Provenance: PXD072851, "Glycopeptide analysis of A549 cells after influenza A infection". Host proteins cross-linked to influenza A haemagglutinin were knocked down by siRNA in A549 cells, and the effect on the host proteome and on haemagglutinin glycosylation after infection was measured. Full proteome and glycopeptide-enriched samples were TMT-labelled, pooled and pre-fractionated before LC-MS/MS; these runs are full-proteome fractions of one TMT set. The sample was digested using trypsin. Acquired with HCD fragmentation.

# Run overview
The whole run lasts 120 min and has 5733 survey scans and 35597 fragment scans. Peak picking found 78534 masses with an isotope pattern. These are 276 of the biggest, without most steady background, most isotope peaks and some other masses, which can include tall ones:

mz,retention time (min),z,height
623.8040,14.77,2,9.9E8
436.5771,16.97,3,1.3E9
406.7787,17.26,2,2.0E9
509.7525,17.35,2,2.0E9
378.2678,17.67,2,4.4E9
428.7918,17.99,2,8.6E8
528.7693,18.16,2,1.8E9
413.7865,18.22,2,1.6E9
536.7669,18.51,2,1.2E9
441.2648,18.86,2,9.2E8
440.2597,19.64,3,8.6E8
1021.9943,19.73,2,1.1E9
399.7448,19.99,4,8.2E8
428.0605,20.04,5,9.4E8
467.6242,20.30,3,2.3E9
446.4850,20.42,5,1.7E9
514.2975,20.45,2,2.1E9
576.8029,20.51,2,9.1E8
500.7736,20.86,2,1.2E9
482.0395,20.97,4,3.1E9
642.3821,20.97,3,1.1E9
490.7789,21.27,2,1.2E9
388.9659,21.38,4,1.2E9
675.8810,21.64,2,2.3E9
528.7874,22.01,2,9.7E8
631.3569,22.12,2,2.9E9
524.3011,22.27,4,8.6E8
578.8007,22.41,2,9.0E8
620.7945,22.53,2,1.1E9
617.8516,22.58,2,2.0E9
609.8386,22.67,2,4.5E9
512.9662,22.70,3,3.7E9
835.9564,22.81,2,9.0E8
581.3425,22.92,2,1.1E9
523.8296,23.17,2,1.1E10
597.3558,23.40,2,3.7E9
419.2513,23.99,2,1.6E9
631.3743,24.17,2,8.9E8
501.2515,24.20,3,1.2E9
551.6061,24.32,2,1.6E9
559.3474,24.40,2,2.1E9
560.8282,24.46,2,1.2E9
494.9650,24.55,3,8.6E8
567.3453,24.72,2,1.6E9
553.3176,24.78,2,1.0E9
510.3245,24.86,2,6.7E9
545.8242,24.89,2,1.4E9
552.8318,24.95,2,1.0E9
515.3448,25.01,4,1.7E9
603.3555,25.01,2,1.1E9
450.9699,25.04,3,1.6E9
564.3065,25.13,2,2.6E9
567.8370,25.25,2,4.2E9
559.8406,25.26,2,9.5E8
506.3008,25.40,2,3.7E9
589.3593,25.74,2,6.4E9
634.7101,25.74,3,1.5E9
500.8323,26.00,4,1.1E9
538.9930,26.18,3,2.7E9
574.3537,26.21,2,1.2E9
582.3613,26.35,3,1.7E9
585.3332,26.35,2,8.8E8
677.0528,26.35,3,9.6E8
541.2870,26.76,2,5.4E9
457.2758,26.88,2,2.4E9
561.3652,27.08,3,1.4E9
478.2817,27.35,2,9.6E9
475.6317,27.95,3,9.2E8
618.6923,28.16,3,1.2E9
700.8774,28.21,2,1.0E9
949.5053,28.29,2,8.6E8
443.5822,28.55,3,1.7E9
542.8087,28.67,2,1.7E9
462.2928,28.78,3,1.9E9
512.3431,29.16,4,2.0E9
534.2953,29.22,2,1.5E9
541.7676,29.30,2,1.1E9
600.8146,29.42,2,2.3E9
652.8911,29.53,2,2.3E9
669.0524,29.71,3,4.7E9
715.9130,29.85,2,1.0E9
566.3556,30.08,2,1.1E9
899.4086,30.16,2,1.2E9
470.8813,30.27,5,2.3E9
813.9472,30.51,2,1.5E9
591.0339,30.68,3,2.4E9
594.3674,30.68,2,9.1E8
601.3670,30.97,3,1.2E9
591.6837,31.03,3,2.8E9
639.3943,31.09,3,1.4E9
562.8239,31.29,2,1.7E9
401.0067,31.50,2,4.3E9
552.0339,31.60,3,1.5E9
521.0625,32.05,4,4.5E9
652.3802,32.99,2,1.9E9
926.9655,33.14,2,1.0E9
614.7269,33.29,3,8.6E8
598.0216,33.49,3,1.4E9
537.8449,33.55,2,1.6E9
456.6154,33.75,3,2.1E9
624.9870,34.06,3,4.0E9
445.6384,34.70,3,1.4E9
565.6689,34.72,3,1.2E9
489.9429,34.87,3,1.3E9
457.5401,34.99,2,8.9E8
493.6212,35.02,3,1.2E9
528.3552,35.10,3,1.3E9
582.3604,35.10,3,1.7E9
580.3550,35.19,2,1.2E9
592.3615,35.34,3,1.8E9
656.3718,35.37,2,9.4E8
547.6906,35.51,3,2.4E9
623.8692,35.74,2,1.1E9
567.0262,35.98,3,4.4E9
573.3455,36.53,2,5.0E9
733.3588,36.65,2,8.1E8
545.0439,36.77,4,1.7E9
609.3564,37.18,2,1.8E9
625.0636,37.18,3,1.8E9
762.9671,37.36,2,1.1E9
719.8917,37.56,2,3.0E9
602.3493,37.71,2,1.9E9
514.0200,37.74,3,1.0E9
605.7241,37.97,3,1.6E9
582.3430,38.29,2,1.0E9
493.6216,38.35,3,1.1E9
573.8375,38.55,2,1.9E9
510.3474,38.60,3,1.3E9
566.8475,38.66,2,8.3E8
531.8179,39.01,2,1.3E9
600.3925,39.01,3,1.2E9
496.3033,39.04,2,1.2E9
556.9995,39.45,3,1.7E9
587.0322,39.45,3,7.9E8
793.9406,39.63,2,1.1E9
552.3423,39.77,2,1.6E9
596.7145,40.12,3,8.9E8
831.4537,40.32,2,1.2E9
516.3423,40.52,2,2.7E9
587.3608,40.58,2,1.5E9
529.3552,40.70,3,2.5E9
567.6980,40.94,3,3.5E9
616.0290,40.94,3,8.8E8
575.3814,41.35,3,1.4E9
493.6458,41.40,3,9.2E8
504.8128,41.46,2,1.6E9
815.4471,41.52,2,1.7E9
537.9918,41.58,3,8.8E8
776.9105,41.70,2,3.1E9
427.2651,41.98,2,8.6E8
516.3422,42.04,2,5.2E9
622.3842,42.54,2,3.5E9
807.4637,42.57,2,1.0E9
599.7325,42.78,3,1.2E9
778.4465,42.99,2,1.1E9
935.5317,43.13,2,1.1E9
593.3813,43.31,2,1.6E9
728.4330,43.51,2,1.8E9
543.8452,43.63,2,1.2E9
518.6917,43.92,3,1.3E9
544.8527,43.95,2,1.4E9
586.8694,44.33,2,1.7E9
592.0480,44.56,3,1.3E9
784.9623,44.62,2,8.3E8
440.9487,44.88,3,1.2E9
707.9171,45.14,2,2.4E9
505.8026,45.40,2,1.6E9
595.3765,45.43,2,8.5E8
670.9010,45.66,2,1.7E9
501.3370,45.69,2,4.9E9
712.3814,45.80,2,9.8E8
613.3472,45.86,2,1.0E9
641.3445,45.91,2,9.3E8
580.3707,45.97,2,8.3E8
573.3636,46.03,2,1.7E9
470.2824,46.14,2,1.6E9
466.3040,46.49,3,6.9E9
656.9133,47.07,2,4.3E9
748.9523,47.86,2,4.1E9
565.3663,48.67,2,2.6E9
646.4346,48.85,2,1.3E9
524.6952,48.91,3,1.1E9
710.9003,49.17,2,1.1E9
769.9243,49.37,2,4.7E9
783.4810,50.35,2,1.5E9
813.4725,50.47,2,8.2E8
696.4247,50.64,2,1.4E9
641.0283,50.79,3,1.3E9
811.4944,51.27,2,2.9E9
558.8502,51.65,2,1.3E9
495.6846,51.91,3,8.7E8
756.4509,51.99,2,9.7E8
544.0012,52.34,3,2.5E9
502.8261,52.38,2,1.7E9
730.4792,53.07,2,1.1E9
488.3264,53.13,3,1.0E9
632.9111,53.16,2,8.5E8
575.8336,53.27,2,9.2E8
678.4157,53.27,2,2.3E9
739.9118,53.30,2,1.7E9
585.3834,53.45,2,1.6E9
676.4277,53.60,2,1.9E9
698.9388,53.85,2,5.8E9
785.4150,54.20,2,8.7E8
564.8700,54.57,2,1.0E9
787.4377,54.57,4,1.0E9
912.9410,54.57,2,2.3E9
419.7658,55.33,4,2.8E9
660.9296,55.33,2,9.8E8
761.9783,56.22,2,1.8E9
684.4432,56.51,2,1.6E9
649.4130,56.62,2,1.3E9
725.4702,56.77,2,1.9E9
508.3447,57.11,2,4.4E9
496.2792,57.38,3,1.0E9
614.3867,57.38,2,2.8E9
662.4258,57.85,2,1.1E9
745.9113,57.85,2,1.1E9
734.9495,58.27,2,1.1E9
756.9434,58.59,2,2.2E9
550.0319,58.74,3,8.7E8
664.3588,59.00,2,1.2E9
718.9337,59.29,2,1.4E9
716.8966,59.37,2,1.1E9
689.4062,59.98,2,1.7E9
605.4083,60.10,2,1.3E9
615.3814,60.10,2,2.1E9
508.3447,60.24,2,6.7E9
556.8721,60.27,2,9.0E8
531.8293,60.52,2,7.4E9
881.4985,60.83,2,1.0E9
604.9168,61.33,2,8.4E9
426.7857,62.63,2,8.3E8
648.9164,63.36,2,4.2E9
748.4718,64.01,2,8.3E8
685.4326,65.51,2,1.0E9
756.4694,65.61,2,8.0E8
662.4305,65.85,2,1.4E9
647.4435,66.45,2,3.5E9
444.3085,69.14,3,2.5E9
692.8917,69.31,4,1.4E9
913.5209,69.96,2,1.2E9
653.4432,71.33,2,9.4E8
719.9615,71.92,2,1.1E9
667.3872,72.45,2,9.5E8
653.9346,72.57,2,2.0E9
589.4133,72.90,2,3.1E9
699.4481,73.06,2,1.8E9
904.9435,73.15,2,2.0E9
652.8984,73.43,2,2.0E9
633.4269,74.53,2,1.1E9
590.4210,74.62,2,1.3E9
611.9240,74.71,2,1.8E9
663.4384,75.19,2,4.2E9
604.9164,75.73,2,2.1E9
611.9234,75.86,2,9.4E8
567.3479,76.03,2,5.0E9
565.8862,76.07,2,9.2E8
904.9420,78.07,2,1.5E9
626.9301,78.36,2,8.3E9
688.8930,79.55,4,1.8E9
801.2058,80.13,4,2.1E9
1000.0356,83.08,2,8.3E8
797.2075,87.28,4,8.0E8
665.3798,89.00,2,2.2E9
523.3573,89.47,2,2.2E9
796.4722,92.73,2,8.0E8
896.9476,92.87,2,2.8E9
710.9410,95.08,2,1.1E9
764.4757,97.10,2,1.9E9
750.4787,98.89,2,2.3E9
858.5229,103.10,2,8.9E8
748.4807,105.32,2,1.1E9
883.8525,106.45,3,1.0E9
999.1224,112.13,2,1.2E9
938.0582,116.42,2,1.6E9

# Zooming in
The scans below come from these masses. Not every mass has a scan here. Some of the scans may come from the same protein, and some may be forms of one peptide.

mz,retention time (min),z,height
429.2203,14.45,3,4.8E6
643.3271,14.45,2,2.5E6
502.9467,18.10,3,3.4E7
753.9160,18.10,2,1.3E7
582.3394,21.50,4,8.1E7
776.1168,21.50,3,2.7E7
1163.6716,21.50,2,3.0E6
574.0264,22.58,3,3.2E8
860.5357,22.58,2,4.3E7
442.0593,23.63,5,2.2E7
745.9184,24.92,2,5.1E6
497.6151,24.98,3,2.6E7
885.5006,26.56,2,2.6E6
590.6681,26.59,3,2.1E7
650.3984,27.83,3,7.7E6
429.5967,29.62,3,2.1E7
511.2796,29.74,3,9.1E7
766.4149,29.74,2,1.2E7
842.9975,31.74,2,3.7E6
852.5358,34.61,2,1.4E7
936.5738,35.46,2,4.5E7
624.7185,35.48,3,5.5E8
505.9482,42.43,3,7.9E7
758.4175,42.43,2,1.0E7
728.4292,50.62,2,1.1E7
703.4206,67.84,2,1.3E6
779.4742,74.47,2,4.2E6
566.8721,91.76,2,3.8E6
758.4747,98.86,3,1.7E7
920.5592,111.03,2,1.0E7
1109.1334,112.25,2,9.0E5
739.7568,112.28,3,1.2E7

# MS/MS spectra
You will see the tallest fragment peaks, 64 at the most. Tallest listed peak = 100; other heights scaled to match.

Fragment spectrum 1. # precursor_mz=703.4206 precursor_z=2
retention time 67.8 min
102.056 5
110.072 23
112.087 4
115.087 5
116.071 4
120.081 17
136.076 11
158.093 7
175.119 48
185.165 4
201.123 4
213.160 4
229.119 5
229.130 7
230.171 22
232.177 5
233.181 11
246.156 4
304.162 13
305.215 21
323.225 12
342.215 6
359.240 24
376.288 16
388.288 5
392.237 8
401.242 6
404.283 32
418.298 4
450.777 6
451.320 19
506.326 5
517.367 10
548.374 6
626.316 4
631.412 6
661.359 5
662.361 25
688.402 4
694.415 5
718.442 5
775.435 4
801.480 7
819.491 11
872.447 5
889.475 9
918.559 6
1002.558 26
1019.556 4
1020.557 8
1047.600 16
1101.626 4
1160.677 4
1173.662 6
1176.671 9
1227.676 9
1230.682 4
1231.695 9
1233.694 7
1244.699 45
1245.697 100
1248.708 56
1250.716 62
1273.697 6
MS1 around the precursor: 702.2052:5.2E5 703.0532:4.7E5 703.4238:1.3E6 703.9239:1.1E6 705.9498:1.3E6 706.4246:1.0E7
Leading candidate: (+304.21)-VLNSTVELAR, 99%
Source protein: Serine/threonine-protein kinase Nek1 (NEK1, Q96PY6)
Fragment ions: 102.06: E immonium, 112.09: R-NH3 immonium, 158.09: y1-NH3, 175.12: y1, 229.13: y2-NH3, 246.16: y2, 305.22: tag ion, 342.22: y3-NH3, 359.24: y3, 376.29: a1, 404.28: b1, 517.37: b2, 631.41: b3, 688.40: y6, 694.42: p-H2O++, 718.44: b4, 775.44: y7, 801.48: b5-H2O, 819.49: b5, 872.45: y8-NH3, 889.48: y8, 918.56: b6, 1002.56: y9, 1047.60: b7, 1160.68: b8

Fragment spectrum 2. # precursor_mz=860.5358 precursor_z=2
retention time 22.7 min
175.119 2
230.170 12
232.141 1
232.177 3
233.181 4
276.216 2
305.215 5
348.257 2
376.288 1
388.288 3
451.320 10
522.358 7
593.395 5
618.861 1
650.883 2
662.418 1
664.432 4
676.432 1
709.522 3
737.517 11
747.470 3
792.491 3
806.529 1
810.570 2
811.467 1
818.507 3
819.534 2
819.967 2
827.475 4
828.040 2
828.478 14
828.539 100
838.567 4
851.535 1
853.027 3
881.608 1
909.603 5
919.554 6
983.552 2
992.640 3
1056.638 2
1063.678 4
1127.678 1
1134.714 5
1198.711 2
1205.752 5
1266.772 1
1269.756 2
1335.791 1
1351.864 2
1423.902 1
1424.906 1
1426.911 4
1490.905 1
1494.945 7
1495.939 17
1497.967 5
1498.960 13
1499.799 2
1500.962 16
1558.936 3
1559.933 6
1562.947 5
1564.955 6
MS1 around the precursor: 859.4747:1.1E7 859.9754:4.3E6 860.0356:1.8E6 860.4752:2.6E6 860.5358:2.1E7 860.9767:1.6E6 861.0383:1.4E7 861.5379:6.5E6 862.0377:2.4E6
Leading candidate: (+304.21)-K(+304.21)TAM(+15.99)AAAK(+304.21), 99%
Source protein: Large ribosomal subunit protein eL24 (RPL24, P83731)
Fragment ions: 305.22: tag ion, 451.32: y1, 522.36: y2, 593.40: y3, 664.43: y4, 709.52: a1, 737.52: b1, 747.47: y5-CH4SO, 810.57: a2, 811.47: y5, 818.51: y6-CH4SO, 828.54: p-CH4SO++, 838.57: b2, 851.54: p-H2O++, 881.61: a3, 909.60: b3, 919.55: y7-CH4SO, 983.55: y7, 992.64: b4-CH4SO, 1056.64: b4, 1063.68: b5-CH4SO, 1127.68: b5, 1134.71: b6-CH4SO, 1198.71: b6, 1205.75: b7-CH4SO, 1269.76: b7

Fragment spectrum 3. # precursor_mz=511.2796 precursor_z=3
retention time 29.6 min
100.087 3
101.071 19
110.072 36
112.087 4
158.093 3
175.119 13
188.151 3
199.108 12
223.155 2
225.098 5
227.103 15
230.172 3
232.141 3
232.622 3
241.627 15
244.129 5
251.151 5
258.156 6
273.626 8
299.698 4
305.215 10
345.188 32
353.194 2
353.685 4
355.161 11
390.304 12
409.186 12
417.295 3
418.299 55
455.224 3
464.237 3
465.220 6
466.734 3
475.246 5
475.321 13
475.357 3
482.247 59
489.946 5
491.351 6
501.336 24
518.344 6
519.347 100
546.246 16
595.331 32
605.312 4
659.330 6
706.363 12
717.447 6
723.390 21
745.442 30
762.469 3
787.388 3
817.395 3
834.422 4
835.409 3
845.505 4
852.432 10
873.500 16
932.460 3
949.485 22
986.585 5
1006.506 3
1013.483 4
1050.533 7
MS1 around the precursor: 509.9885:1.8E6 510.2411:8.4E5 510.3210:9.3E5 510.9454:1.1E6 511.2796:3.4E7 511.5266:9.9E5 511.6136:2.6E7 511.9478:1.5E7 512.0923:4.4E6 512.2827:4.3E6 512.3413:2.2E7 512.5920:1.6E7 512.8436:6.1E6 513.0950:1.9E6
Leading candidate: (+304.21)-LTPEQLHSM(+15.99)R, 99%
Source protein: Cytochrome c oxidase assembly factor 3 homolog, mitochondrial (COA3, Q9Y2R0)
Fragment ions: 101.07: Q immonium, 110.07: H immonium, 112.09: R-NH3 immonium, 158.09: y1-NH3, 175.12: y1, 199.11: internal-TP, 223.16: internal-LH-CO, 225.10: internal-HS, 227.10: internal-PE, 241.63: y4-CH4SO++, 251.15: internal-LH, 258.16: y2-CH4SO, 273.63: y4++, 305.22: tag ion, 345.19: y3-CH4SO, 355.16: internal-PEQ, 390.30: a1, 409.19: y3, 418.30: b1, 482.25: y4-CH4SO, 489.95: p-CH4SO+++, 491.35: a2, 501.34: b2-H2O, 519.35: b2, 546.25: y4, 595.33: y5-CH4SO, 659.33: y5, 717.45: a4, 723.39: y6-CH4SO, 745.44: b4, 787.39: y6, 845.51: a5, 852.43: y7-CH4SO, 873.50: b5, 949.49: y8-CH4SO, 986.59: b6, 1013.48: y8, 1050.53: y9-CH4SO

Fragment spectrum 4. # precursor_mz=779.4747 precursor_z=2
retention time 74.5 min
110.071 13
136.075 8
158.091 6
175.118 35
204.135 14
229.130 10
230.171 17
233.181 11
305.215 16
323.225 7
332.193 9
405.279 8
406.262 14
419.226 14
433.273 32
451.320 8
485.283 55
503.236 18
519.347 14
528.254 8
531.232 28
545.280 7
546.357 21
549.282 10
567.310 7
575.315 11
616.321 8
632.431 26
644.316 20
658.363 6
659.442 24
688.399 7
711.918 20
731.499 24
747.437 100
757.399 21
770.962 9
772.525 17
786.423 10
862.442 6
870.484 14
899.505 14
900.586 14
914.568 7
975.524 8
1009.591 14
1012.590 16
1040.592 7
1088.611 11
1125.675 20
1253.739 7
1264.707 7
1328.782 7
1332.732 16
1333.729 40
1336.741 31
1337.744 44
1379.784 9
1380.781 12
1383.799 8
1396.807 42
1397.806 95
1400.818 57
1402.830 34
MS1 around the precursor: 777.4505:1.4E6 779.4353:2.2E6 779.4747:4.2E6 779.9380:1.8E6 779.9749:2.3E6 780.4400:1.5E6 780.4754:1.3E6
Leading candidate: (+304.21)-QLLLQLNQQR, 99%
Source protein: Hypermethylated in cancer 2 protein (HIC2, Q96JB3)
Fragment ions: 158.09: y1-NH3, 175.12: y1, 305.22: tag ion, 405.28: a1, 433.27: b1, 528.25: y4-NH3, 545.28: y4, 546.36: b2, 658.36: y5, 659.44: b3, 770.96: p-NH3++, 772.53: b4, 786.42: y6, 899.51: y7, 900.59: b5, 1012.59: y8, 1125.68: y9
Likely interfering peptide: (+304.21)-TLLVYDM(+15.99)NLR [z=2] - 519.35: b2, 549.28: y4, 632.43: b3, 731.50: b4, 1009.59: b6

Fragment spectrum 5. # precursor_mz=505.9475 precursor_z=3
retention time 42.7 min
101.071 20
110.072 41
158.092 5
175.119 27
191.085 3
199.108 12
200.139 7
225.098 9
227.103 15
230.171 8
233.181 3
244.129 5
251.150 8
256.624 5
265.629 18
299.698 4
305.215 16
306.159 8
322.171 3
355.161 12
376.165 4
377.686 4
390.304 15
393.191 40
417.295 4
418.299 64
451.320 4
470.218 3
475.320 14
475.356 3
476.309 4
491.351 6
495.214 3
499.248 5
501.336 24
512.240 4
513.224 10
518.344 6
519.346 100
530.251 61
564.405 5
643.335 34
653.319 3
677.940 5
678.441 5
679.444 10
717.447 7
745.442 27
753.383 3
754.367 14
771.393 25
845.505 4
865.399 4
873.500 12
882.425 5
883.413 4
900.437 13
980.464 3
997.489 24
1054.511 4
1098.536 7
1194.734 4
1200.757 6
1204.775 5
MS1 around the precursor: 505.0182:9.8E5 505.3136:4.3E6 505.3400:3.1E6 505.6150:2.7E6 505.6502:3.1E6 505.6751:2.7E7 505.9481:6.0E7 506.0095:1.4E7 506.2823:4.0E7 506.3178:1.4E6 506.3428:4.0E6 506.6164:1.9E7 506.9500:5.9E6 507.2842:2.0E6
Against scan 3, the neutral mass is about 16.00 Da lighter. Recurring here: scan 3's b1, b2, b4, b5 and y1. Shifted by that mass, divided by the ion's charge: that scan's y3 to 393.19, y4 to 530.25, y4++ to 265.63, y5 to 643.34, y6 to 771.39.
Leading candidate: (+304.21)-LTPEQLHSMR, 99%
Source protein: Cytochrome c oxidase assembly factor 3 homolog, mitochondrial (COA3, Q9Y2R0)
Fragment ions: 101.07: Q immonium, 110.07: H immonium, 158.09: y1-NH3, 175.12: y1, 199.11: internal-TP, 225.10: internal-HS, 227.10: internal-PE, 251.15: internal-LH, 256.62: y4-H2O++, 265.63: y4++, 305.22: tag ion, 306.16: y2, 322.17: y5++, 355.16: internal-PEQ, 376.17: y3-NH3, 377.69: y6-NH3++, 390.30: a1, 393.19: y3, 418.30: b1, 491.35: a2, 499.25: y8++, 501.34: b2-H2O, 512.24: y4-H2O, 513.22: y4-NH3, 519.35: b2, 530.25: y4, 643.34: y5, 717.45: a4, 745.44: b4, 753.38: y6-H2O, 754.37: y6-NH3, 771.39: y6, 845.51: a5, 873.50: b5, 882.43: y7-H2O, 883.41: y7-NH3, 900.44: y7, 980.46: y8-NH3, 997.49: y8, 1098.54: y9

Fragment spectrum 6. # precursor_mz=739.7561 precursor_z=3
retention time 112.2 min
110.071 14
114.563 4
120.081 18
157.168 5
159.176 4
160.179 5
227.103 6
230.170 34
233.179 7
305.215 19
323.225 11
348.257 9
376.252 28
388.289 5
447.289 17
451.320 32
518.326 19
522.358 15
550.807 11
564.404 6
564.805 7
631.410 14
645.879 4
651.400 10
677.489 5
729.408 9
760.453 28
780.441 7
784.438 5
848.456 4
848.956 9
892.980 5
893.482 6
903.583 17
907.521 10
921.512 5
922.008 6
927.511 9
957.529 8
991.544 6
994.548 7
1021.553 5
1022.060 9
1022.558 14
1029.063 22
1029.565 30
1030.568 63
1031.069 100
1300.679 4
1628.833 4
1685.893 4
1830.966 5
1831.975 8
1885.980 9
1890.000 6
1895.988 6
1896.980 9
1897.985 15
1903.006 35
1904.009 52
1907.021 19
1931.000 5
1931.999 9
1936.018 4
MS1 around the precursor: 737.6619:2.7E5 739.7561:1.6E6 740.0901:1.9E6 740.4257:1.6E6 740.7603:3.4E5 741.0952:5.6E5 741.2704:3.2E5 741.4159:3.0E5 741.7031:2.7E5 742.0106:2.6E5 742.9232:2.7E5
Leading candidate: (+304.21)-AAALEFLNRFEEAK(+304.21), 99%
Source protein: Stress-induced-phosphoprotein 1 (STIP1, P31948)
Fragment ions: 120.08: F immonium, 305.22: tag ion, 348.26: a1, 376.25: b1, 447.29: b2, 451.32: y1, 518.33: b3, 522.36: y2, 631.41: b4, 645.88: b9++, 651.40: y3, 729.41: y9++, 760.45: b5, 780.44: y4, 848.46: b12++, 848.96: b12++ iso1, 907.52: b6, 921.51: y13++, 922.01: y13++ iso1, 927.51: y5

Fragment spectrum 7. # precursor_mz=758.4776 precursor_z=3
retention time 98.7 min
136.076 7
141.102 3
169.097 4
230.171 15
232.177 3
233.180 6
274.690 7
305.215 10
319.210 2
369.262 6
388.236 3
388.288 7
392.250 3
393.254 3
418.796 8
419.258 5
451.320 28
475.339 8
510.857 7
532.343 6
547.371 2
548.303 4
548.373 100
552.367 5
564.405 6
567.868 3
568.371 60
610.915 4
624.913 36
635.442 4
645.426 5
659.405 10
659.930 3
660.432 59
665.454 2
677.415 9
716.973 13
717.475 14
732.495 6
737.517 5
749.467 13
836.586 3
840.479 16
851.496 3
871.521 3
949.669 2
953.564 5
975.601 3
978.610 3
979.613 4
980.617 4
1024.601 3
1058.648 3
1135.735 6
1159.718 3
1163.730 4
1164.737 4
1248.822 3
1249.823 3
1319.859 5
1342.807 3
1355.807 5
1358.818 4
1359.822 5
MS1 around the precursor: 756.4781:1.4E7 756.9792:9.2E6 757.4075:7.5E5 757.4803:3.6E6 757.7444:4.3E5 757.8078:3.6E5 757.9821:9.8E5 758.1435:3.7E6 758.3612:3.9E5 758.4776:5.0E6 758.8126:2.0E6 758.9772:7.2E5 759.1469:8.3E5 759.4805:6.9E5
Leading candidate: (+304.21)-K(+304.21)VLADLAIYEPK(+304.21) isolated at M+1, 99%
Source protein: Large ribosomal subunit protein bL20m (MRPL20, Q9BYC9)
Fragment ions: 136.08: Y immonium, 274.69: y2++, 305.22: tag ion, 369.26: b1++, 418.80: b2++, 451.32: y1, 475.34: b3++, 510.86: b4++, 548.37: y2, 568.37: b5++, 624.91: b6++, 659.41: y3-H2O, 660.43: b7++, 677.42: y3, 716.97: b8++, 717.48: b8++ iso1, 737.52: b1, 836.59: b2, 840.48: y4, 949.67: b3, 953.56: y5, 1024.60: y6, 1135.74: b5, 1248.82: b6, 1249.82: b6 iso1, 1319.86: b7

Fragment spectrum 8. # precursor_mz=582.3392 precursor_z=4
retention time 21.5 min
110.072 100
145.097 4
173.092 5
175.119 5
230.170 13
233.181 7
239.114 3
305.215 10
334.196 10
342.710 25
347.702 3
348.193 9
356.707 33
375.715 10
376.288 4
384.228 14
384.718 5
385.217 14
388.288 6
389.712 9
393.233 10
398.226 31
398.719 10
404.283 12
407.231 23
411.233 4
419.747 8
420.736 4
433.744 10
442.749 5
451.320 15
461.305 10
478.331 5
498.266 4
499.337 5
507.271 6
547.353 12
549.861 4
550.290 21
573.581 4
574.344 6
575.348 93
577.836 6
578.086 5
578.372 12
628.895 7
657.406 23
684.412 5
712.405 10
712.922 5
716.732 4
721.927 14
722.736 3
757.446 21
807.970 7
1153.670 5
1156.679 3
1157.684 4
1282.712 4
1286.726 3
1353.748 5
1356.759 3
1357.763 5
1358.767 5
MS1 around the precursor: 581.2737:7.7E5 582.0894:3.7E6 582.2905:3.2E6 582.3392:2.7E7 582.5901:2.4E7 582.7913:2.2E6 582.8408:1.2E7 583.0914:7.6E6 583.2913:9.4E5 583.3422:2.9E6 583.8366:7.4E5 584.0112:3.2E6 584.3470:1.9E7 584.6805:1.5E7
Leading candidate: (+304.21)-VGNHTAEGTGTNK(+304.21)K(+304.21), 99%
Source protein: Double-stranded RNA-binding protein Staufen homolog 1 (STAU1, O95793)
Fragment ions: 110.07: H immonium, 145.10: internal-TA-CO, 173.09: internal-TA, 239.11: internal-HT, 305.22: tag ion, 347.70: b4-H2O++, 348.19: b4-NH3++, 356.71: b4++, 376.29: a1, 398.23: b5-H2O++, 398.72: b5-NH3++, 404.28: b1, 407.23: b5++, 433.74: b6-H2O++, 442.75: b6++, 451.32: y1, 461.31: b2, 498.27: b7-H2O++, 499.34: y3++, 507.27: b7++, 547.35: a3, 549.86: y4++, 575.35: b3, 577.84: p-H2O++++, 578.09: p-NH3++++, 578.37: y5++, 628.90: y6++, 657.41: y7++, 684.41: a4, 712.41: b4, 712.92: y8-H2O++, 721.93: y8++, 757.45: y9++, 807.97: y10++

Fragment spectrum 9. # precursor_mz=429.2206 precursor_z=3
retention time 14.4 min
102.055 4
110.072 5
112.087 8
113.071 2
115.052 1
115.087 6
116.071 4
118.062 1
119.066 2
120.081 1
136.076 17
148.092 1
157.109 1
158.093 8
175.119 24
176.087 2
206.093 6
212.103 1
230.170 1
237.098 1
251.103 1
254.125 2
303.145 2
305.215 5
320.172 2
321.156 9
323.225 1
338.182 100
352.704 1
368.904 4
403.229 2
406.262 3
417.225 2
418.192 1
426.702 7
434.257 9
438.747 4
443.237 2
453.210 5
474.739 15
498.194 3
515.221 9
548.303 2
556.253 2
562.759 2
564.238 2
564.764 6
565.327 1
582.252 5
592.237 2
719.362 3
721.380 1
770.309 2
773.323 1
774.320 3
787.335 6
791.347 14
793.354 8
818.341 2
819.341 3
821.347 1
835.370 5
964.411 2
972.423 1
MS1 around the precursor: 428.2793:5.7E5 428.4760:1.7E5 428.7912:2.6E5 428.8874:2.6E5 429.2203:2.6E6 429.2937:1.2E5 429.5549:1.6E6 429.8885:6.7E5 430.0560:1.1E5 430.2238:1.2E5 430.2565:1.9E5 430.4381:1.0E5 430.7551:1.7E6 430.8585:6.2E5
Leading candidate: (+304.21)-ENREDYR, 99%
Source protein: Stress-induced-phosphoprotein 1 (STIP1, P31948)
Fragment ions: 102.06: E immonium, 112.09: R-NH3 immonium, 136.08: Y immonium, 157.11: y1-H2O, 158.09: y1-NH3, 175.12: y1, 305.22: tag ion, 320.17: y2-H2O, 321.16: y2-NH3, 338.18: y2, 352.70: b3++, 406.26: a1, 417.23: b4++, 418.19: y6-NH3++, 426.70: y6++, 434.26: b1, 453.21: y3, 474.74: b5++, 515.22: internal-NRED, 548.30: b2, 564.24: y4-H2O, 582.25: y4, 835.37: y6-NH3

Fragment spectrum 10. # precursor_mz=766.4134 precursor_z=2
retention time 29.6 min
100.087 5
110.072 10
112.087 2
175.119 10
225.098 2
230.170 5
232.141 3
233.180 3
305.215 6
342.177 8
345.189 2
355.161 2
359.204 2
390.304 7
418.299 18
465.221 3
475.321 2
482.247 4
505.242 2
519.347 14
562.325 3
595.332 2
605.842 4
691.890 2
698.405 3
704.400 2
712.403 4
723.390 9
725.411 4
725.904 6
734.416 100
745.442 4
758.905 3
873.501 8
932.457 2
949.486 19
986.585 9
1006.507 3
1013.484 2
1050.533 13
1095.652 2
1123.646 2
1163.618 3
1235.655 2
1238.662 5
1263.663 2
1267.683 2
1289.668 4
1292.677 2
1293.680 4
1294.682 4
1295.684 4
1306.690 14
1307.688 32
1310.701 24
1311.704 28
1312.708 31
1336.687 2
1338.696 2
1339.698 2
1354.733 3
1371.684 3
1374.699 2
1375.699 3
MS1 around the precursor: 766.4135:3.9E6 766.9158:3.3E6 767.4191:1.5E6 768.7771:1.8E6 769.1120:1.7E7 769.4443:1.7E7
The same neutral mass as scan 3, in a different charge state and at about the same time. The peaks in common include that scan's b1, b2, b4, b5, b6, y1 and y8.
Leading candidate: (+304.21)-LTPEQLHSM(+15.99)R, 99%
Source protein: Cytochrome c oxidase assembly factor 3 homolog, mitochondrial (COA3, Q9Y2R0)
Fragment ions: 110.07: H immonium, 112.09: R-NH3 immonium, 175.12: y1, 305.22: tag ion, 345.19: y3-CH4SO, 390.30: a1, 418.30: b1, 482.25: y4-CH4SO, 519.35: b2, 562.33: b7++, 595.33: y5-CH4SO, 605.84: b8++, 723.39: y6-CH4SO, 734.42: p-CH4SO++, 745.44: b4, 873.50: b5, 949.49: y8-CH4SO, 986.59: b6, 1013.48: y8, 1050.53: y9-CH4SO, 1095.65: a7, 1123.65: b7, 1339.70: b9-H2O

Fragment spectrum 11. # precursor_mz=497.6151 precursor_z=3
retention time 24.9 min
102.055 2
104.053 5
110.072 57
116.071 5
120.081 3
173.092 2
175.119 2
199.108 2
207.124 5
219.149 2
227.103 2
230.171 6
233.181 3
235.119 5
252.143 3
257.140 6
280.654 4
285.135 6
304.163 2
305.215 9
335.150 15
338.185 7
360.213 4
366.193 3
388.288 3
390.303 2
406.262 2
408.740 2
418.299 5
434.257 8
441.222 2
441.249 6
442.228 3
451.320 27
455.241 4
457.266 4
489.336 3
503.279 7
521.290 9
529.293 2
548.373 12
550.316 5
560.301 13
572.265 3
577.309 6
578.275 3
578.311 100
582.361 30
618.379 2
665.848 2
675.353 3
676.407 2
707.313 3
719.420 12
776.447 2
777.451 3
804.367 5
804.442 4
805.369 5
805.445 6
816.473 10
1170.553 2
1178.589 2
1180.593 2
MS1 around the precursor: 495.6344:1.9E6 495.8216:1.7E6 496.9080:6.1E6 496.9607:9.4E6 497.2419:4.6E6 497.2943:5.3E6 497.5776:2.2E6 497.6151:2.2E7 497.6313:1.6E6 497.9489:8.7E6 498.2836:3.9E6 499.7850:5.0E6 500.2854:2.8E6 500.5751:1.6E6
Leading candidate: (+304.21)-ESGPPHMK(+304.21), 99%
Source protein: Double-stranded RNA-binding protein Staufen homolog 1 (STAU1, O95793) (or a close relative)
Fragment ions: 102.06: E immonium, 104.05: M immonium, 110.07: H immonium, 207.12: internal-PH-CO, 235.12: internal-PH, 305.22: tag ion, 360.21: y3++, 406.26: a1, 408.74: y4++, 434.26: b1, 451.32: y1, 455.24: b6++, 457.27: y5++, 503.28: b2-H2O, 521.29: b2, 529.29: y7++, 550.32: a3, 560.30: b3-H2O, 578.31: b3, 582.36: y2, 719.42: y3, 816.47: y4

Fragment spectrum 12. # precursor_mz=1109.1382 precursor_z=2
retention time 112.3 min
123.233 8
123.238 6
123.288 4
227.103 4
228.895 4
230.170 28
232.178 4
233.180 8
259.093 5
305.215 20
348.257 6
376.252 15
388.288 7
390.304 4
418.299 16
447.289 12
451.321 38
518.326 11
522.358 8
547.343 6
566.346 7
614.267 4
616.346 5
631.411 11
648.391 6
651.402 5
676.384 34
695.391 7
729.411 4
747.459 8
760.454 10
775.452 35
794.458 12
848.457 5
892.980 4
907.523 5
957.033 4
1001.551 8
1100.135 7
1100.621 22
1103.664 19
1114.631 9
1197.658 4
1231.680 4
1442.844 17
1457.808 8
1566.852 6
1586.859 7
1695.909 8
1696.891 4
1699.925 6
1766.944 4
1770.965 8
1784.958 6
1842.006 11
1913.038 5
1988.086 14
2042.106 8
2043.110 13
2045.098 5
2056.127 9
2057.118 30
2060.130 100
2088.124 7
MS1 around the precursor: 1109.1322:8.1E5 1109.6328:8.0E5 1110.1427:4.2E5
The same neutral mass as scan 6, at another charge and at about the same time. Recurring here: that scan's b4, b5, b6, b12++, y1, y2, y3 and y9++.
Leading candidate: (+304.21)-AAALEFLNRFEEAK(+304.21), 90%
Source protein: Stress-induced-phosphoprotein 1 (STIP1, P31948)
Fragment ions: 305.22: tag ion, 348.26: a1, 376.25: b1, 447.29: b2, 451.32: y1, 518.33: b3, 522.36: y2, 631.41: b4, 651.40: y3, 729.41: y9++, 760.45: b5, 848.46: b12++, 907.52: b6, 1100.14: p-H2O++, 1100.62: p-NH3++, 1197.66: y7, 1457.81: y9, 1566.85: b11, 1586.86: y10, 1695.91: b12, 1699.93: y11, 1766.94: b13, 1770.97: y12, 1842.01: y13

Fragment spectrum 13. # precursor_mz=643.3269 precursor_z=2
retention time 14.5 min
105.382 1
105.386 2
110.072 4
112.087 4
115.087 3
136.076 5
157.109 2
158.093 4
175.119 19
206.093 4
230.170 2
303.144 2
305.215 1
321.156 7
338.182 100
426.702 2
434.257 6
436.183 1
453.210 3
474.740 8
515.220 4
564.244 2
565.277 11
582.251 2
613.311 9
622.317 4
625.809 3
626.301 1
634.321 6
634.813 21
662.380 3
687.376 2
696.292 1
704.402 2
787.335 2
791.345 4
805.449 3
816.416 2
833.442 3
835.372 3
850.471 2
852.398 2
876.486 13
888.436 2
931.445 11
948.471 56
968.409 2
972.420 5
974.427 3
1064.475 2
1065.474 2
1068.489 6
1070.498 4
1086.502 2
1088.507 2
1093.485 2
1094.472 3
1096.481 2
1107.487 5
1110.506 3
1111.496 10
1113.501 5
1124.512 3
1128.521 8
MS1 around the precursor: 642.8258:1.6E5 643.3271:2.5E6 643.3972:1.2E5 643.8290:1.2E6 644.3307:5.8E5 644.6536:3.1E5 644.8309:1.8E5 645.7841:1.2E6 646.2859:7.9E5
The same neutral mass as scan 9, in a different charge state and at about the same time. Recurring here: scan 9's b1, b5++, y1, y2, y3, y4 and y6++.
Leading candidate: (+304.21)-ENREDYR, 99%
Source protein: Stress-induced-phosphoprotein 1 (STIP1, P31948)
Fragment ions: 112.09: R-NH3 immonium, 136.08: Y immonium, 157.11: y1-H2O, 158.09: y1-NH3, 175.12: y1, 305.22: tag ion, 321.16: y2-NH3, 338.18: y2, 426.70: y6++, 434.26: b1, 436.18: y3-NH3, 453.21: y3, 474.74: b5++, 515.22: internal-NRED, 564.24: y4-H2O, 582.25: y4, 634.32: p-H2O++, 634.81: p-NH3++, 687.38: b3-NH3, 704.40: b3, 805.45: a4, 816.42: b4-NH3, 833.44: b4, 835.37: y6-NH3, 852.40: y6, 931.45: b5-NH3, 948.47: b5

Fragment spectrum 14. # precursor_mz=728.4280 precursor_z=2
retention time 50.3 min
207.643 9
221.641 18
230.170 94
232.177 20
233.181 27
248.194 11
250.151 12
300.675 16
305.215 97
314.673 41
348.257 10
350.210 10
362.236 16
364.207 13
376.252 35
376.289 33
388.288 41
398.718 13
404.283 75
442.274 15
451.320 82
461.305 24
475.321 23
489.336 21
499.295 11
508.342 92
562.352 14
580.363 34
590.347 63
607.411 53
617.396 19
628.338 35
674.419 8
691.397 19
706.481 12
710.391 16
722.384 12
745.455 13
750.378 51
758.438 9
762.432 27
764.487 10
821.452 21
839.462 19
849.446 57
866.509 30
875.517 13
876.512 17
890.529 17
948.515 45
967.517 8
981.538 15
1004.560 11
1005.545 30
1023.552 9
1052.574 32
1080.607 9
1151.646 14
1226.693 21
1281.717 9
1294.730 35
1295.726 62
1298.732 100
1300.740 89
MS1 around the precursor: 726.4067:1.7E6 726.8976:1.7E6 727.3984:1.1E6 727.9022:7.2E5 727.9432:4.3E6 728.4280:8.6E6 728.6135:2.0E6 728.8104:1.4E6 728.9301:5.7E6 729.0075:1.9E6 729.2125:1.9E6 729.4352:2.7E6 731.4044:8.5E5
Leading candidate: (+304.21)-VADC(+57.02)VVGK(+304.21), 99%
Source protein: Cell division cycle-associated protein 2 (CDCA2, Q69YH5)
Fragment ions: 305.22: tag ion, 376.29: a1, 404.28: b1, 451.32: y1, 475.32: b2, 508.34: y2, 562.35: a3, 590.35: b3, 607.41: y3, 706.48: y4, 722.38: a4, 750.38: b4, 821.45: a5, 849.45: b5, 866.51: y5, 948.52: b6, 981.54: y6, 1005.55: b7, 1052.57: y7

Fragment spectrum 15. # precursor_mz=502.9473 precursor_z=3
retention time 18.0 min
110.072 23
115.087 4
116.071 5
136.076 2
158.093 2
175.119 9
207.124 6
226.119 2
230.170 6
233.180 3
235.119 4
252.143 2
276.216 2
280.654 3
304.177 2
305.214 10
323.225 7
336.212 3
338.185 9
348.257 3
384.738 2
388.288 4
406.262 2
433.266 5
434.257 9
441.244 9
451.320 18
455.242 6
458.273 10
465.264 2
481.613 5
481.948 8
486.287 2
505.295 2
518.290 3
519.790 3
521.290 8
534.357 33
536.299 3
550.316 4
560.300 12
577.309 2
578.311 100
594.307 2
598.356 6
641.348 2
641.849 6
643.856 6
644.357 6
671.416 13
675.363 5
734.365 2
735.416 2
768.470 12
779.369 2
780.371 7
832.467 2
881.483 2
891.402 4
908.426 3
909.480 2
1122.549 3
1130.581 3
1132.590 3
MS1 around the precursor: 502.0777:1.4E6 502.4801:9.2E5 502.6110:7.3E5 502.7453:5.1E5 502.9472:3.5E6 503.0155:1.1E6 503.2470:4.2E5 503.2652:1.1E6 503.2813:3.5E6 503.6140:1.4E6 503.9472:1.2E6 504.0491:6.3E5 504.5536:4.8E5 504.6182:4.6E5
Relative to scan 11, this peptide measures about 16.00 Da heavier. The peaks in common include that scan's b1, b2, b3, b6++ and y1. Moved by the same mass, divided by the ion's charge: scan 11's y2 to 598.36, y3 to 735.42, y4 to 832.47, y5++ to 465.26.
Leading candidate: (+304.21)-ESGPPHM(+15.99)K(+304.21), 99%
Source protein: Double-stranded RNA-binding protein Staufen homolog 1 (STAU1, O95793) (or a close relative)
Fragment ions: 110.07: H immonium, 207.12: internal-PH-CO, 235.12: internal-PH, 305.21: tag ion, 406.26: a1, 433.27: y5-CH4SO++, 434.26: b1, 451.32: y1, 455.24: b6++, 465.26: y5++, 481.61: p-CH4SO+++, 481.95: p-CH4SO+++ iso1, 521.29: b2, 534.36: y2-CH4SO, 550.32: a3, 560.30: b3-H2O, 578.31: b3, 598.36: y2, 671.42: y3-CH4SO, 675.36: b4, 735.42: y3, 768.47: y4-CH4SO, 832.47: y4, 881.48: a6, 909.48: b6

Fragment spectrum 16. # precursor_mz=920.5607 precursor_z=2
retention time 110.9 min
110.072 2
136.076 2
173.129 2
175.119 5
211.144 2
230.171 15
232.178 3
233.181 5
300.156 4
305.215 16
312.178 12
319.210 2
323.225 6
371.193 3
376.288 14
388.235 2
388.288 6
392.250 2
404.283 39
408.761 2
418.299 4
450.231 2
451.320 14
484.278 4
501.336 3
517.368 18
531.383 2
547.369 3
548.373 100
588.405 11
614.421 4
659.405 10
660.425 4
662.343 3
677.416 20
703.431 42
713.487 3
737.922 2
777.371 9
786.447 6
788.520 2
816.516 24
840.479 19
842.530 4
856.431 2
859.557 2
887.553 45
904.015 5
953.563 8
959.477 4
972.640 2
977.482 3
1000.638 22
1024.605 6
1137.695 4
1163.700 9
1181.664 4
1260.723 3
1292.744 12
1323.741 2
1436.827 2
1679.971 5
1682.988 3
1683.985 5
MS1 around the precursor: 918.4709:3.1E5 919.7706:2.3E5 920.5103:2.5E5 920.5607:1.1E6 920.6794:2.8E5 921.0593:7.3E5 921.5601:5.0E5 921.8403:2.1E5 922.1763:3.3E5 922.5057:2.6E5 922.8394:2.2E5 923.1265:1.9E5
Leading candidate: (+304.21)-VLADLAIYEPK(+304.21), 99%
Source protein: Large ribosomal subunit protein bL20m (MRPL20, Q9BYC9)
Fragment ions: 136.08: Y immonium, 300.16: internal-LAD, 305.22: tag ion, 371.19: internal-ADLA, 376.29: a1, 404.28: b1, 451.32: y1, 517.37: b2, 548.37: y2, 588.41: b3, 659.41: y3-H2O, 677.42: y3, 703.43: b4, 788.52: a5, 816.52: b5, 840.48: y4, 859.56: a6, 887.55: b6, 953.56: y5, 972.64: a7, 1000.64: b7, 1024.61: y6, 1137.70: y7, 1163.70: b8, 1292.74: b9, 1323.74: y9, 1436.83: y10

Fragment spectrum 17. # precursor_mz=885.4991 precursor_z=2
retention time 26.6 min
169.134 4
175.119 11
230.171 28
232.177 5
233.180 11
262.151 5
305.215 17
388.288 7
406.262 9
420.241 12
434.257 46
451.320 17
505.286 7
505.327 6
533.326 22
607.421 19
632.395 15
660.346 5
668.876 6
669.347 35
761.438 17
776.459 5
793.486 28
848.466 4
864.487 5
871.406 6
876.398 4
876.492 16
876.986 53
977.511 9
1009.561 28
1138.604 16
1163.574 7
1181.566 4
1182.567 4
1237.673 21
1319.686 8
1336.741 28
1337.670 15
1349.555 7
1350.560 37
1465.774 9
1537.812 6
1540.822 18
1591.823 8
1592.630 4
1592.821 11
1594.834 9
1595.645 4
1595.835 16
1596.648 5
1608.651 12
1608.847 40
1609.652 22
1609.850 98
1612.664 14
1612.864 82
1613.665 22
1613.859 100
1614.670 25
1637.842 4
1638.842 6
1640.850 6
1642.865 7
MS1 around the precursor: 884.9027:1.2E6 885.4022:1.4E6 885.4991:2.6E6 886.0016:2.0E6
Leading candidate: (+304.21)-EVVESEGERK(+304.21), 99%
Source protein: SWI/SNF complex subunit SMARCC2 (SMARCC2, Q8TAQ2)
Fragment ions: 305.22: tag ion, 406.26: a1, 434.26: b1, 451.32: y1, 505.29: y6++, 505.33: a2, 533.33: b2, 607.42: y2, 632.40: b3, 660.35: b9++, 668.88: y9++, 761.44: b4, 776.46: y4-NH3, 793.49: y4, 848.47: b5, 876.49: p-H2O++, 876.99: p-NH3++, 977.51: b6, 1009.56: y6, 1138.60: y7, 1163.57: b8, 1237.67: y8, 1319.69: b9, 1336.74: y9

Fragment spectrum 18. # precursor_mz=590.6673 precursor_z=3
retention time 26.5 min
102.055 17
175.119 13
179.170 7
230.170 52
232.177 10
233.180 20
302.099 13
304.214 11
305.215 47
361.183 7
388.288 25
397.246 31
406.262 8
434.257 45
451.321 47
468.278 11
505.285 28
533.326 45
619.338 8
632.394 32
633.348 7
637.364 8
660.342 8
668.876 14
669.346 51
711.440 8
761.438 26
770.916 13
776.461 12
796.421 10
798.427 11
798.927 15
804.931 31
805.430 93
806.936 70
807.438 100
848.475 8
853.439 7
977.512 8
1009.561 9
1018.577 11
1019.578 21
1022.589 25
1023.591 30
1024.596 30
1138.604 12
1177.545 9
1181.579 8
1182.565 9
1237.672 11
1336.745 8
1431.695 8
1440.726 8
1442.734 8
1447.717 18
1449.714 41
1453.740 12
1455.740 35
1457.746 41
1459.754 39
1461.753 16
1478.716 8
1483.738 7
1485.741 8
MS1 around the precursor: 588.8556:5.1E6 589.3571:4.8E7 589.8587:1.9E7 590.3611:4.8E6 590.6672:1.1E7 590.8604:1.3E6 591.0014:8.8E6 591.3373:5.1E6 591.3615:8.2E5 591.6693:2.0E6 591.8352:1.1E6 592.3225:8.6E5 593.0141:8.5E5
The same neutral mass as scan 17, in a different charge state and at about the same time. The peaks in common include scan 17's b9++, y1, y6, y6++, y7, y8, y9 and y9++.
Leading candidate: (+304.21)-EVVESEGERK(+304.21), 99%
Source protein: SWI/SNF complex subunit SMARCC2 (SMARCC2, Q8TAQ2)
Fragment ions: 102.06: E immonium, 304.21: y2++, 305.22: tag ion, 397.25: y4++, 406.26: a1, 434.26: b1, 451.32: y1, 505.29: y6++, 533.33: b2, 619.34: y8++, 632.39: b3, 660.34: b9++, 668.88: y9++, 761.44: b4, 776.46: y4-NH3, 848.48: b5, 977.51: b6, 1009.56: y6, 1138.60: y7, 1237.67: y8, 1336.75: y9

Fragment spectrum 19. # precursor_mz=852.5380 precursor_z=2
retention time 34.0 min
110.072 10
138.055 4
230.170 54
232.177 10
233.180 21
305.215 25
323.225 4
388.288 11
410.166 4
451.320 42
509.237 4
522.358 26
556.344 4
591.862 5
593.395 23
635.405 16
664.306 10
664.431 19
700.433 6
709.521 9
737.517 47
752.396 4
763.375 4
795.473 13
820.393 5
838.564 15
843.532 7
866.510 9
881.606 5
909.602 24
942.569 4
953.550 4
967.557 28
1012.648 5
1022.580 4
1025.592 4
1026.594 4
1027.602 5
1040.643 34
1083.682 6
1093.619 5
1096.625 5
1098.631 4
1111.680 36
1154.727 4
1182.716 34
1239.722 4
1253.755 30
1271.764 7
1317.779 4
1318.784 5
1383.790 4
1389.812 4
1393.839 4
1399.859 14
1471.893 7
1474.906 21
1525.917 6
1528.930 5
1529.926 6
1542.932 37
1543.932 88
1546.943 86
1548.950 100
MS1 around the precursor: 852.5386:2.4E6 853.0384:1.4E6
Relative to scan 2, the neutral mass is about 16.00 Da lighter. Recurring here: that scan's b1, b2, b3, y1, y2, y3 and y4. Shifted by that mass: scan 2's b4 to 1040.64, b5 to 1111.68, b6 to 1182.72, b7 to 1253.76, y5 to 795.47.
Leading candidate: (+304.21)-K(+304.21)TAMAAAK(+304.21), 99%
Source protein: Large ribosomal subunit protein eL24 (RPL24, P83731)
Fragment ions: 305.22: tag ion, 451.32: y1, 522.36: y2, 556.34: b5++, 591.86: b6++, 593.40: y3, 664.43: y4, 709.52: a1, 737.52: b1, 795.47: y5, 838.56: b2, 843.53: p-H2O++, 866.51: y6, 881.61: a3, 909.60: b3, 967.56: y7, 1012.65: a4, 1040.64: b4, 1083.68: a5, 1111.68: b5, 1154.73: a6, 1182.72: b6, 1253.76: b7

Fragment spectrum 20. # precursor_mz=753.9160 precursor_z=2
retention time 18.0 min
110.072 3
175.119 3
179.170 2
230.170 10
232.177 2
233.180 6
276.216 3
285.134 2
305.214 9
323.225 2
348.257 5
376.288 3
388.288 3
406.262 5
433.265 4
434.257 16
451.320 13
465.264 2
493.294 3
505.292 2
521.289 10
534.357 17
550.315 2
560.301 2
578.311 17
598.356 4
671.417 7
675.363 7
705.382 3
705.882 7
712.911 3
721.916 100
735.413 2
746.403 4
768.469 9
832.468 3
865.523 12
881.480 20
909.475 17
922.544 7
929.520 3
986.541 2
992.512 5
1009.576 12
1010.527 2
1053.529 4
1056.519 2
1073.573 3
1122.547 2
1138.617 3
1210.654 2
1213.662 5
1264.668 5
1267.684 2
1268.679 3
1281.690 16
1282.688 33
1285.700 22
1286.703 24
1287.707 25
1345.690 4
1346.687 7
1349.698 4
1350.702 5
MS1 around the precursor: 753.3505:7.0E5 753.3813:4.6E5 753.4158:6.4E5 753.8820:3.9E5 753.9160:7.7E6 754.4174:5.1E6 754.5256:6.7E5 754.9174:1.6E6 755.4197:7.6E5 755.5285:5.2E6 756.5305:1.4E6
Same neutral mass as scan 15, at another charge and at about the same time. The peaks in common include that scan's b3, b4, b6, y1, y2, y3, y4 and y5++.
Leading candidate: (+304.21)-ESGPPHM(+15.99)K(+304.21), 99%
Source protein: Double-stranded RNA-binding protein Staufen homolog 1 (STAU1, O95793) (or a close relative)
Fragment ions: 110.07: H immonium, 305.21: tag ion, 406.26: a1, 433.27: y5-CH4SO++, 434.26: b1, 451.32: y1, 465.26: y5++, 493.29: a2, 521.29: b2, 534.36: y2-CH4SO, 550.32: a3, 560.30: b3-H2O, 578.31: b3, 598.36: y2, 671.42: y3-CH4SO, 675.36: b4, 721.92: p-CH4SO++, 735.41: y3, 768.47: y4-CH4SO, 832.47: y4, 865.52: y5-CH4SO, 881.48: a6, 909.48: b6, 922.54: y6-CH4SO, 929.52: y5, 986.54: y6, 992.51: b7-CH4SO, 1009.58: y7-CH4SO, 1056.52: b7, 1073.57: y7

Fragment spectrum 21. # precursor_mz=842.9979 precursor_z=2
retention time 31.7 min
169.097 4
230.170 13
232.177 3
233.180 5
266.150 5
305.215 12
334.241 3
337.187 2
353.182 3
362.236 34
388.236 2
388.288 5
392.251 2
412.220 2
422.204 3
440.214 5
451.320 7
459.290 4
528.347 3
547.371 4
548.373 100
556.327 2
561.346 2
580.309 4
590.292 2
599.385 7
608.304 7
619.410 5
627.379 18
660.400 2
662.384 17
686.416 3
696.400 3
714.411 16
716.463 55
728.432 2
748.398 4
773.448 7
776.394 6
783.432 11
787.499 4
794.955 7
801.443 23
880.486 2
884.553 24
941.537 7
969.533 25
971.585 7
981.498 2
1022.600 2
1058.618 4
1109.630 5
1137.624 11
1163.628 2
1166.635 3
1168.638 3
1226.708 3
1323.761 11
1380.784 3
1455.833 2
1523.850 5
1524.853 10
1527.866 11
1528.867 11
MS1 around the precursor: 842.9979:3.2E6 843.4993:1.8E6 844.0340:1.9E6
Leading candidate: (+304.21)-GPPASSPAPAPK(+304.21), 99%
Source protein: Zyxin (ZYX, Q15942)
Fragment ions: 169.10: internal-PA, 266.15: internal-PPA, 305.22: tag ion, 334.24: a1, 337.19: internal-PAPA, 353.18: internal-PPAS, 362.24: b1, 440.21: internal-PPASS, 451.32: y1, 459.29: b2, 528.35: a3, 548.37: y2, 556.33: y9-H2O++, 599.39: a4, 619.41: y3, 627.38: b4, 662.38: y11++, 686.42: a5, 696.40: b5-H2O, 714.41: b5, 716.46: y4, 773.45: a6, 783.43: b6-H2O, 787.50: y5, 801.44: b6, 880.49: b7-H2O, 884.55: y6, 941.54: a8, 969.53: b8, 971.59: y7, 1058.62: y8, 1109.63: a10, 1137.62: b10, 1226.71: y10, 1323.76: y11

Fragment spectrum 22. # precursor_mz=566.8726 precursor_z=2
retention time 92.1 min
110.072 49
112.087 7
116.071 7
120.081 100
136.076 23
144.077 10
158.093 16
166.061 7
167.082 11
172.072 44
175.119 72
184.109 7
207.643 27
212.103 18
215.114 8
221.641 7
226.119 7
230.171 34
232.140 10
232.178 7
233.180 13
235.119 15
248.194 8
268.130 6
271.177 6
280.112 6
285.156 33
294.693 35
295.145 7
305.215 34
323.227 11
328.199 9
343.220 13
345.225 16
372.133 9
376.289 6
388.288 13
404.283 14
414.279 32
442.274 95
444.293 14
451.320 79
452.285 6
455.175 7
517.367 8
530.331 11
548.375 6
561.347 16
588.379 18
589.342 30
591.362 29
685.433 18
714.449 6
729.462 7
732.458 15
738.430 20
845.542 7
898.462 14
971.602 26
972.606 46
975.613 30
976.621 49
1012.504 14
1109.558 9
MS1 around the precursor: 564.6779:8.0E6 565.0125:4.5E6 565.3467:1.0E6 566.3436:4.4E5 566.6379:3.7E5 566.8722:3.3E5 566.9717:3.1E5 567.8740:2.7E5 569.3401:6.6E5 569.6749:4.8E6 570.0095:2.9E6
Leading candidate: (+304.21)-VLQSLLR, 85%
Source protein: G1/S-specific cyclin-D3 (CCND3, P30281)
Fragment ions: 112.09: R-NH3 immonium, 158.09: y1-NH3, 175.12: y1, 271.18: y2-NH3, 305.22: tag ion, 376.29: a1, 404.28: b1, 517.37: b2, 714.45: b4-H2O, 729.46: y6, 732.46: b4, 845.54: b5
Likely interfering peptide: (+304.21)-HFPNC(+57.02)FFVLGR [z=3] - 232.14: y2, 345.23: y3, 444.29: y4, 589.34: b2, 591.36: y5, 738.43: y6, 898.46: y7, 1012.50: y8, 1109.56: y9

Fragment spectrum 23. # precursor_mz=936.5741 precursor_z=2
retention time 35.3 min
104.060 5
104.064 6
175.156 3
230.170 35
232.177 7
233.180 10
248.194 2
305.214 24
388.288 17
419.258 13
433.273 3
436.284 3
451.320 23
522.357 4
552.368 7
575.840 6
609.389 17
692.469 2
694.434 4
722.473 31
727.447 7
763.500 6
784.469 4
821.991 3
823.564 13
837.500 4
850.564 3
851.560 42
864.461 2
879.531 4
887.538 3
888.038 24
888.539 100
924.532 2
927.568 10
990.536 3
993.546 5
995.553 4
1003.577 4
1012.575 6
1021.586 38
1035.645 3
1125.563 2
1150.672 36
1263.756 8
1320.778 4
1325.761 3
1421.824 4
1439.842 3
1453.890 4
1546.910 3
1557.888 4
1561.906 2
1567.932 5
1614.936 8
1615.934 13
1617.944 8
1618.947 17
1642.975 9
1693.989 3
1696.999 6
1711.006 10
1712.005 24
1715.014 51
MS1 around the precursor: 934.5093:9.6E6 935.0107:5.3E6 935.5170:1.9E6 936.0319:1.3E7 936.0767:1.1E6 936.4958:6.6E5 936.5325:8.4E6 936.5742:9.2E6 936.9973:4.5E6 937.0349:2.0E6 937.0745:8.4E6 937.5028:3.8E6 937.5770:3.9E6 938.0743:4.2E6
Leading candidate: (+304.21)-NK(+304.21)PSDLGTK(+304.21), 99%
Source protein: Stress-induced-phosphoprotein 1 (STIP1, P31948)
Fragment ions: 305.21: tag ion, 419.26: b1, 451.32: y1, 552.37: y2, 575.84: b5++, 609.39: y3, 722.47: y4, 727.45: y8++, 823.56: a2, 837.50: y5, 851.56: b2, 924.53: y6, 927.57: p-H2O++, 1003.58: y7-H2O, 1021.59: y7, 1035.65: b4, 1150.67: b5, 1263.76: b6, 1320.78: b7, 1421.82: b8, 1453.89: y8

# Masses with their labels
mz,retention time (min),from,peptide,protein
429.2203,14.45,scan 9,(+304.21)-ENREDYR,STIP1
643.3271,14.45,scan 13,(+304.21)-ENREDYR,STIP1
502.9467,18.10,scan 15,(+304.21)-ESGPPHM(+15.99)K(+304.21),STAU1 (or a close relative)
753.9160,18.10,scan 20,(+304.21)-ESGPPHM(+15.99)K(+304.21),STAU1 (or a close relative)
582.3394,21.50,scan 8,(+304.21)-VGNHTAEGTGTNK(+304.21)K(+304.21),STAU1
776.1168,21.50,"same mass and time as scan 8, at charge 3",(+304.21)-VGNHTAEGTGTNK(+304.21)K(+304.21),STAU1
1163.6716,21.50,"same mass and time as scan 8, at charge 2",(+304.21)-VGNHTAEGTGTNK(+304.21)K(+304.21),STAU1
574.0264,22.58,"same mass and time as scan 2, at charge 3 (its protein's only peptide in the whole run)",(+304.21)-K(+304.21)TAM(+15.99)AAAK(+304.21),RPL24 (rests on one peptide)
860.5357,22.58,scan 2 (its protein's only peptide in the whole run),(+304.21)-K(+304.21)TAM(+15.99)AAAK(+304.21),RPL24 (rests on one peptide)
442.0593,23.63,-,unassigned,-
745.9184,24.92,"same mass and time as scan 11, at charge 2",(+304.21)-ESGPPHMK(+304.21),STAU1 (or a close relative)
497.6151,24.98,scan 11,(+304.21)-ESGPPHMK(+304.21),STAU1 (or a close relative)
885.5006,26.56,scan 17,(+304.21)-EVVESEGERK(+304.21),SMARCC2
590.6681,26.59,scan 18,(+304.21)-EVVESEGERK(+304.21),SMARCC2
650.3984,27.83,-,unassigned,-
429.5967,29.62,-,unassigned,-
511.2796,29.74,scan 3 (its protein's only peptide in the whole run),(+304.21)-LTPEQLHSM(+15.99)R,COA3 (rests on one peptide)
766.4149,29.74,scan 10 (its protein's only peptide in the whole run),(+304.21)-LTPEQLHSM(+15.99)R,COA3 (rests on one peptide)
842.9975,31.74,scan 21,(+304.21)-GPPASSPAPAPK(+304.21),ZYX
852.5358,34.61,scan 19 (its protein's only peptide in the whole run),(+304.21)-K(+304.21)TAMAAAK(+304.21),RPL24 (rests on one peptide)
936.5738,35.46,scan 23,(+304.21)-NK(+304.21)PSDLGTK(+304.21),STIP1
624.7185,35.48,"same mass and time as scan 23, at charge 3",(+304.21)-NK(+304.21)PSDLGTK(+304.21),STIP1
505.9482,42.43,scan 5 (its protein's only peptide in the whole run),(+304.21)-LTPEQLHSMR,COA3 (rests on one peptide)
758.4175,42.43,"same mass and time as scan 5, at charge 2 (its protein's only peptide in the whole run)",(+304.21)-LTPEQLHSMR,COA3 (rests on one peptide)
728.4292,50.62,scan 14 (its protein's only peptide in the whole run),(+304.21)-VADC(+57.02)VVGK(+304.21),CDCA2 (rests on one peptide)
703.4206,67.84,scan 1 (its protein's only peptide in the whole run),(+304.21)-VLNSTVELAR,NEK1 (rests on one peptide)
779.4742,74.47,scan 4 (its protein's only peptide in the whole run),(+304.21)-QLLLQLNQQR,HIC2 (rests on one peptide)
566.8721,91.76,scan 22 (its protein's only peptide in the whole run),(+304.21)-VLQSLLR,CCND3 (rests on one peptide)
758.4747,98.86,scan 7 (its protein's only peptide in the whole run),(+304.21)-K(+304.21)VLADLAIYEPK(+304.21) isolated at M+1,MRPL20 (rests on one peptide)
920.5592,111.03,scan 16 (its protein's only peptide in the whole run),(+304.21)-VLADLAIYEPK(+304.21),MRPL20 (rests on one peptide)
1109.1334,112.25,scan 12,(+304.21)-AAALEFLNRFEEAK(+304.21),STIP1
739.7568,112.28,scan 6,(+304.21)-AAALEFLNRFEEAK(+304.21),STIP1

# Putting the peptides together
- Scans 6, 9, 12, 13 and 23: 3 peptides of Stress-induced-phosphoprotein 1 (STIP1, P31948). These scans cover residues 79-92, 161-169 and 291-297 of its 543 residues.
- Scans 7 and 16: 2 peptides of Large ribosomal subunit protein bL20m (MRPL20, Q9BYC9). These scans cover residues 100-111 of its 149 residues.
- Scans 8, 11, 15 and 20: 2 peptides of Double-stranded RNA-binding protein Staufen homolog 1 (STAU1, O95793). These scans cover residues 207-214 and 325-338 of its 577 residues. 1 of the peptides could also come from a close relative.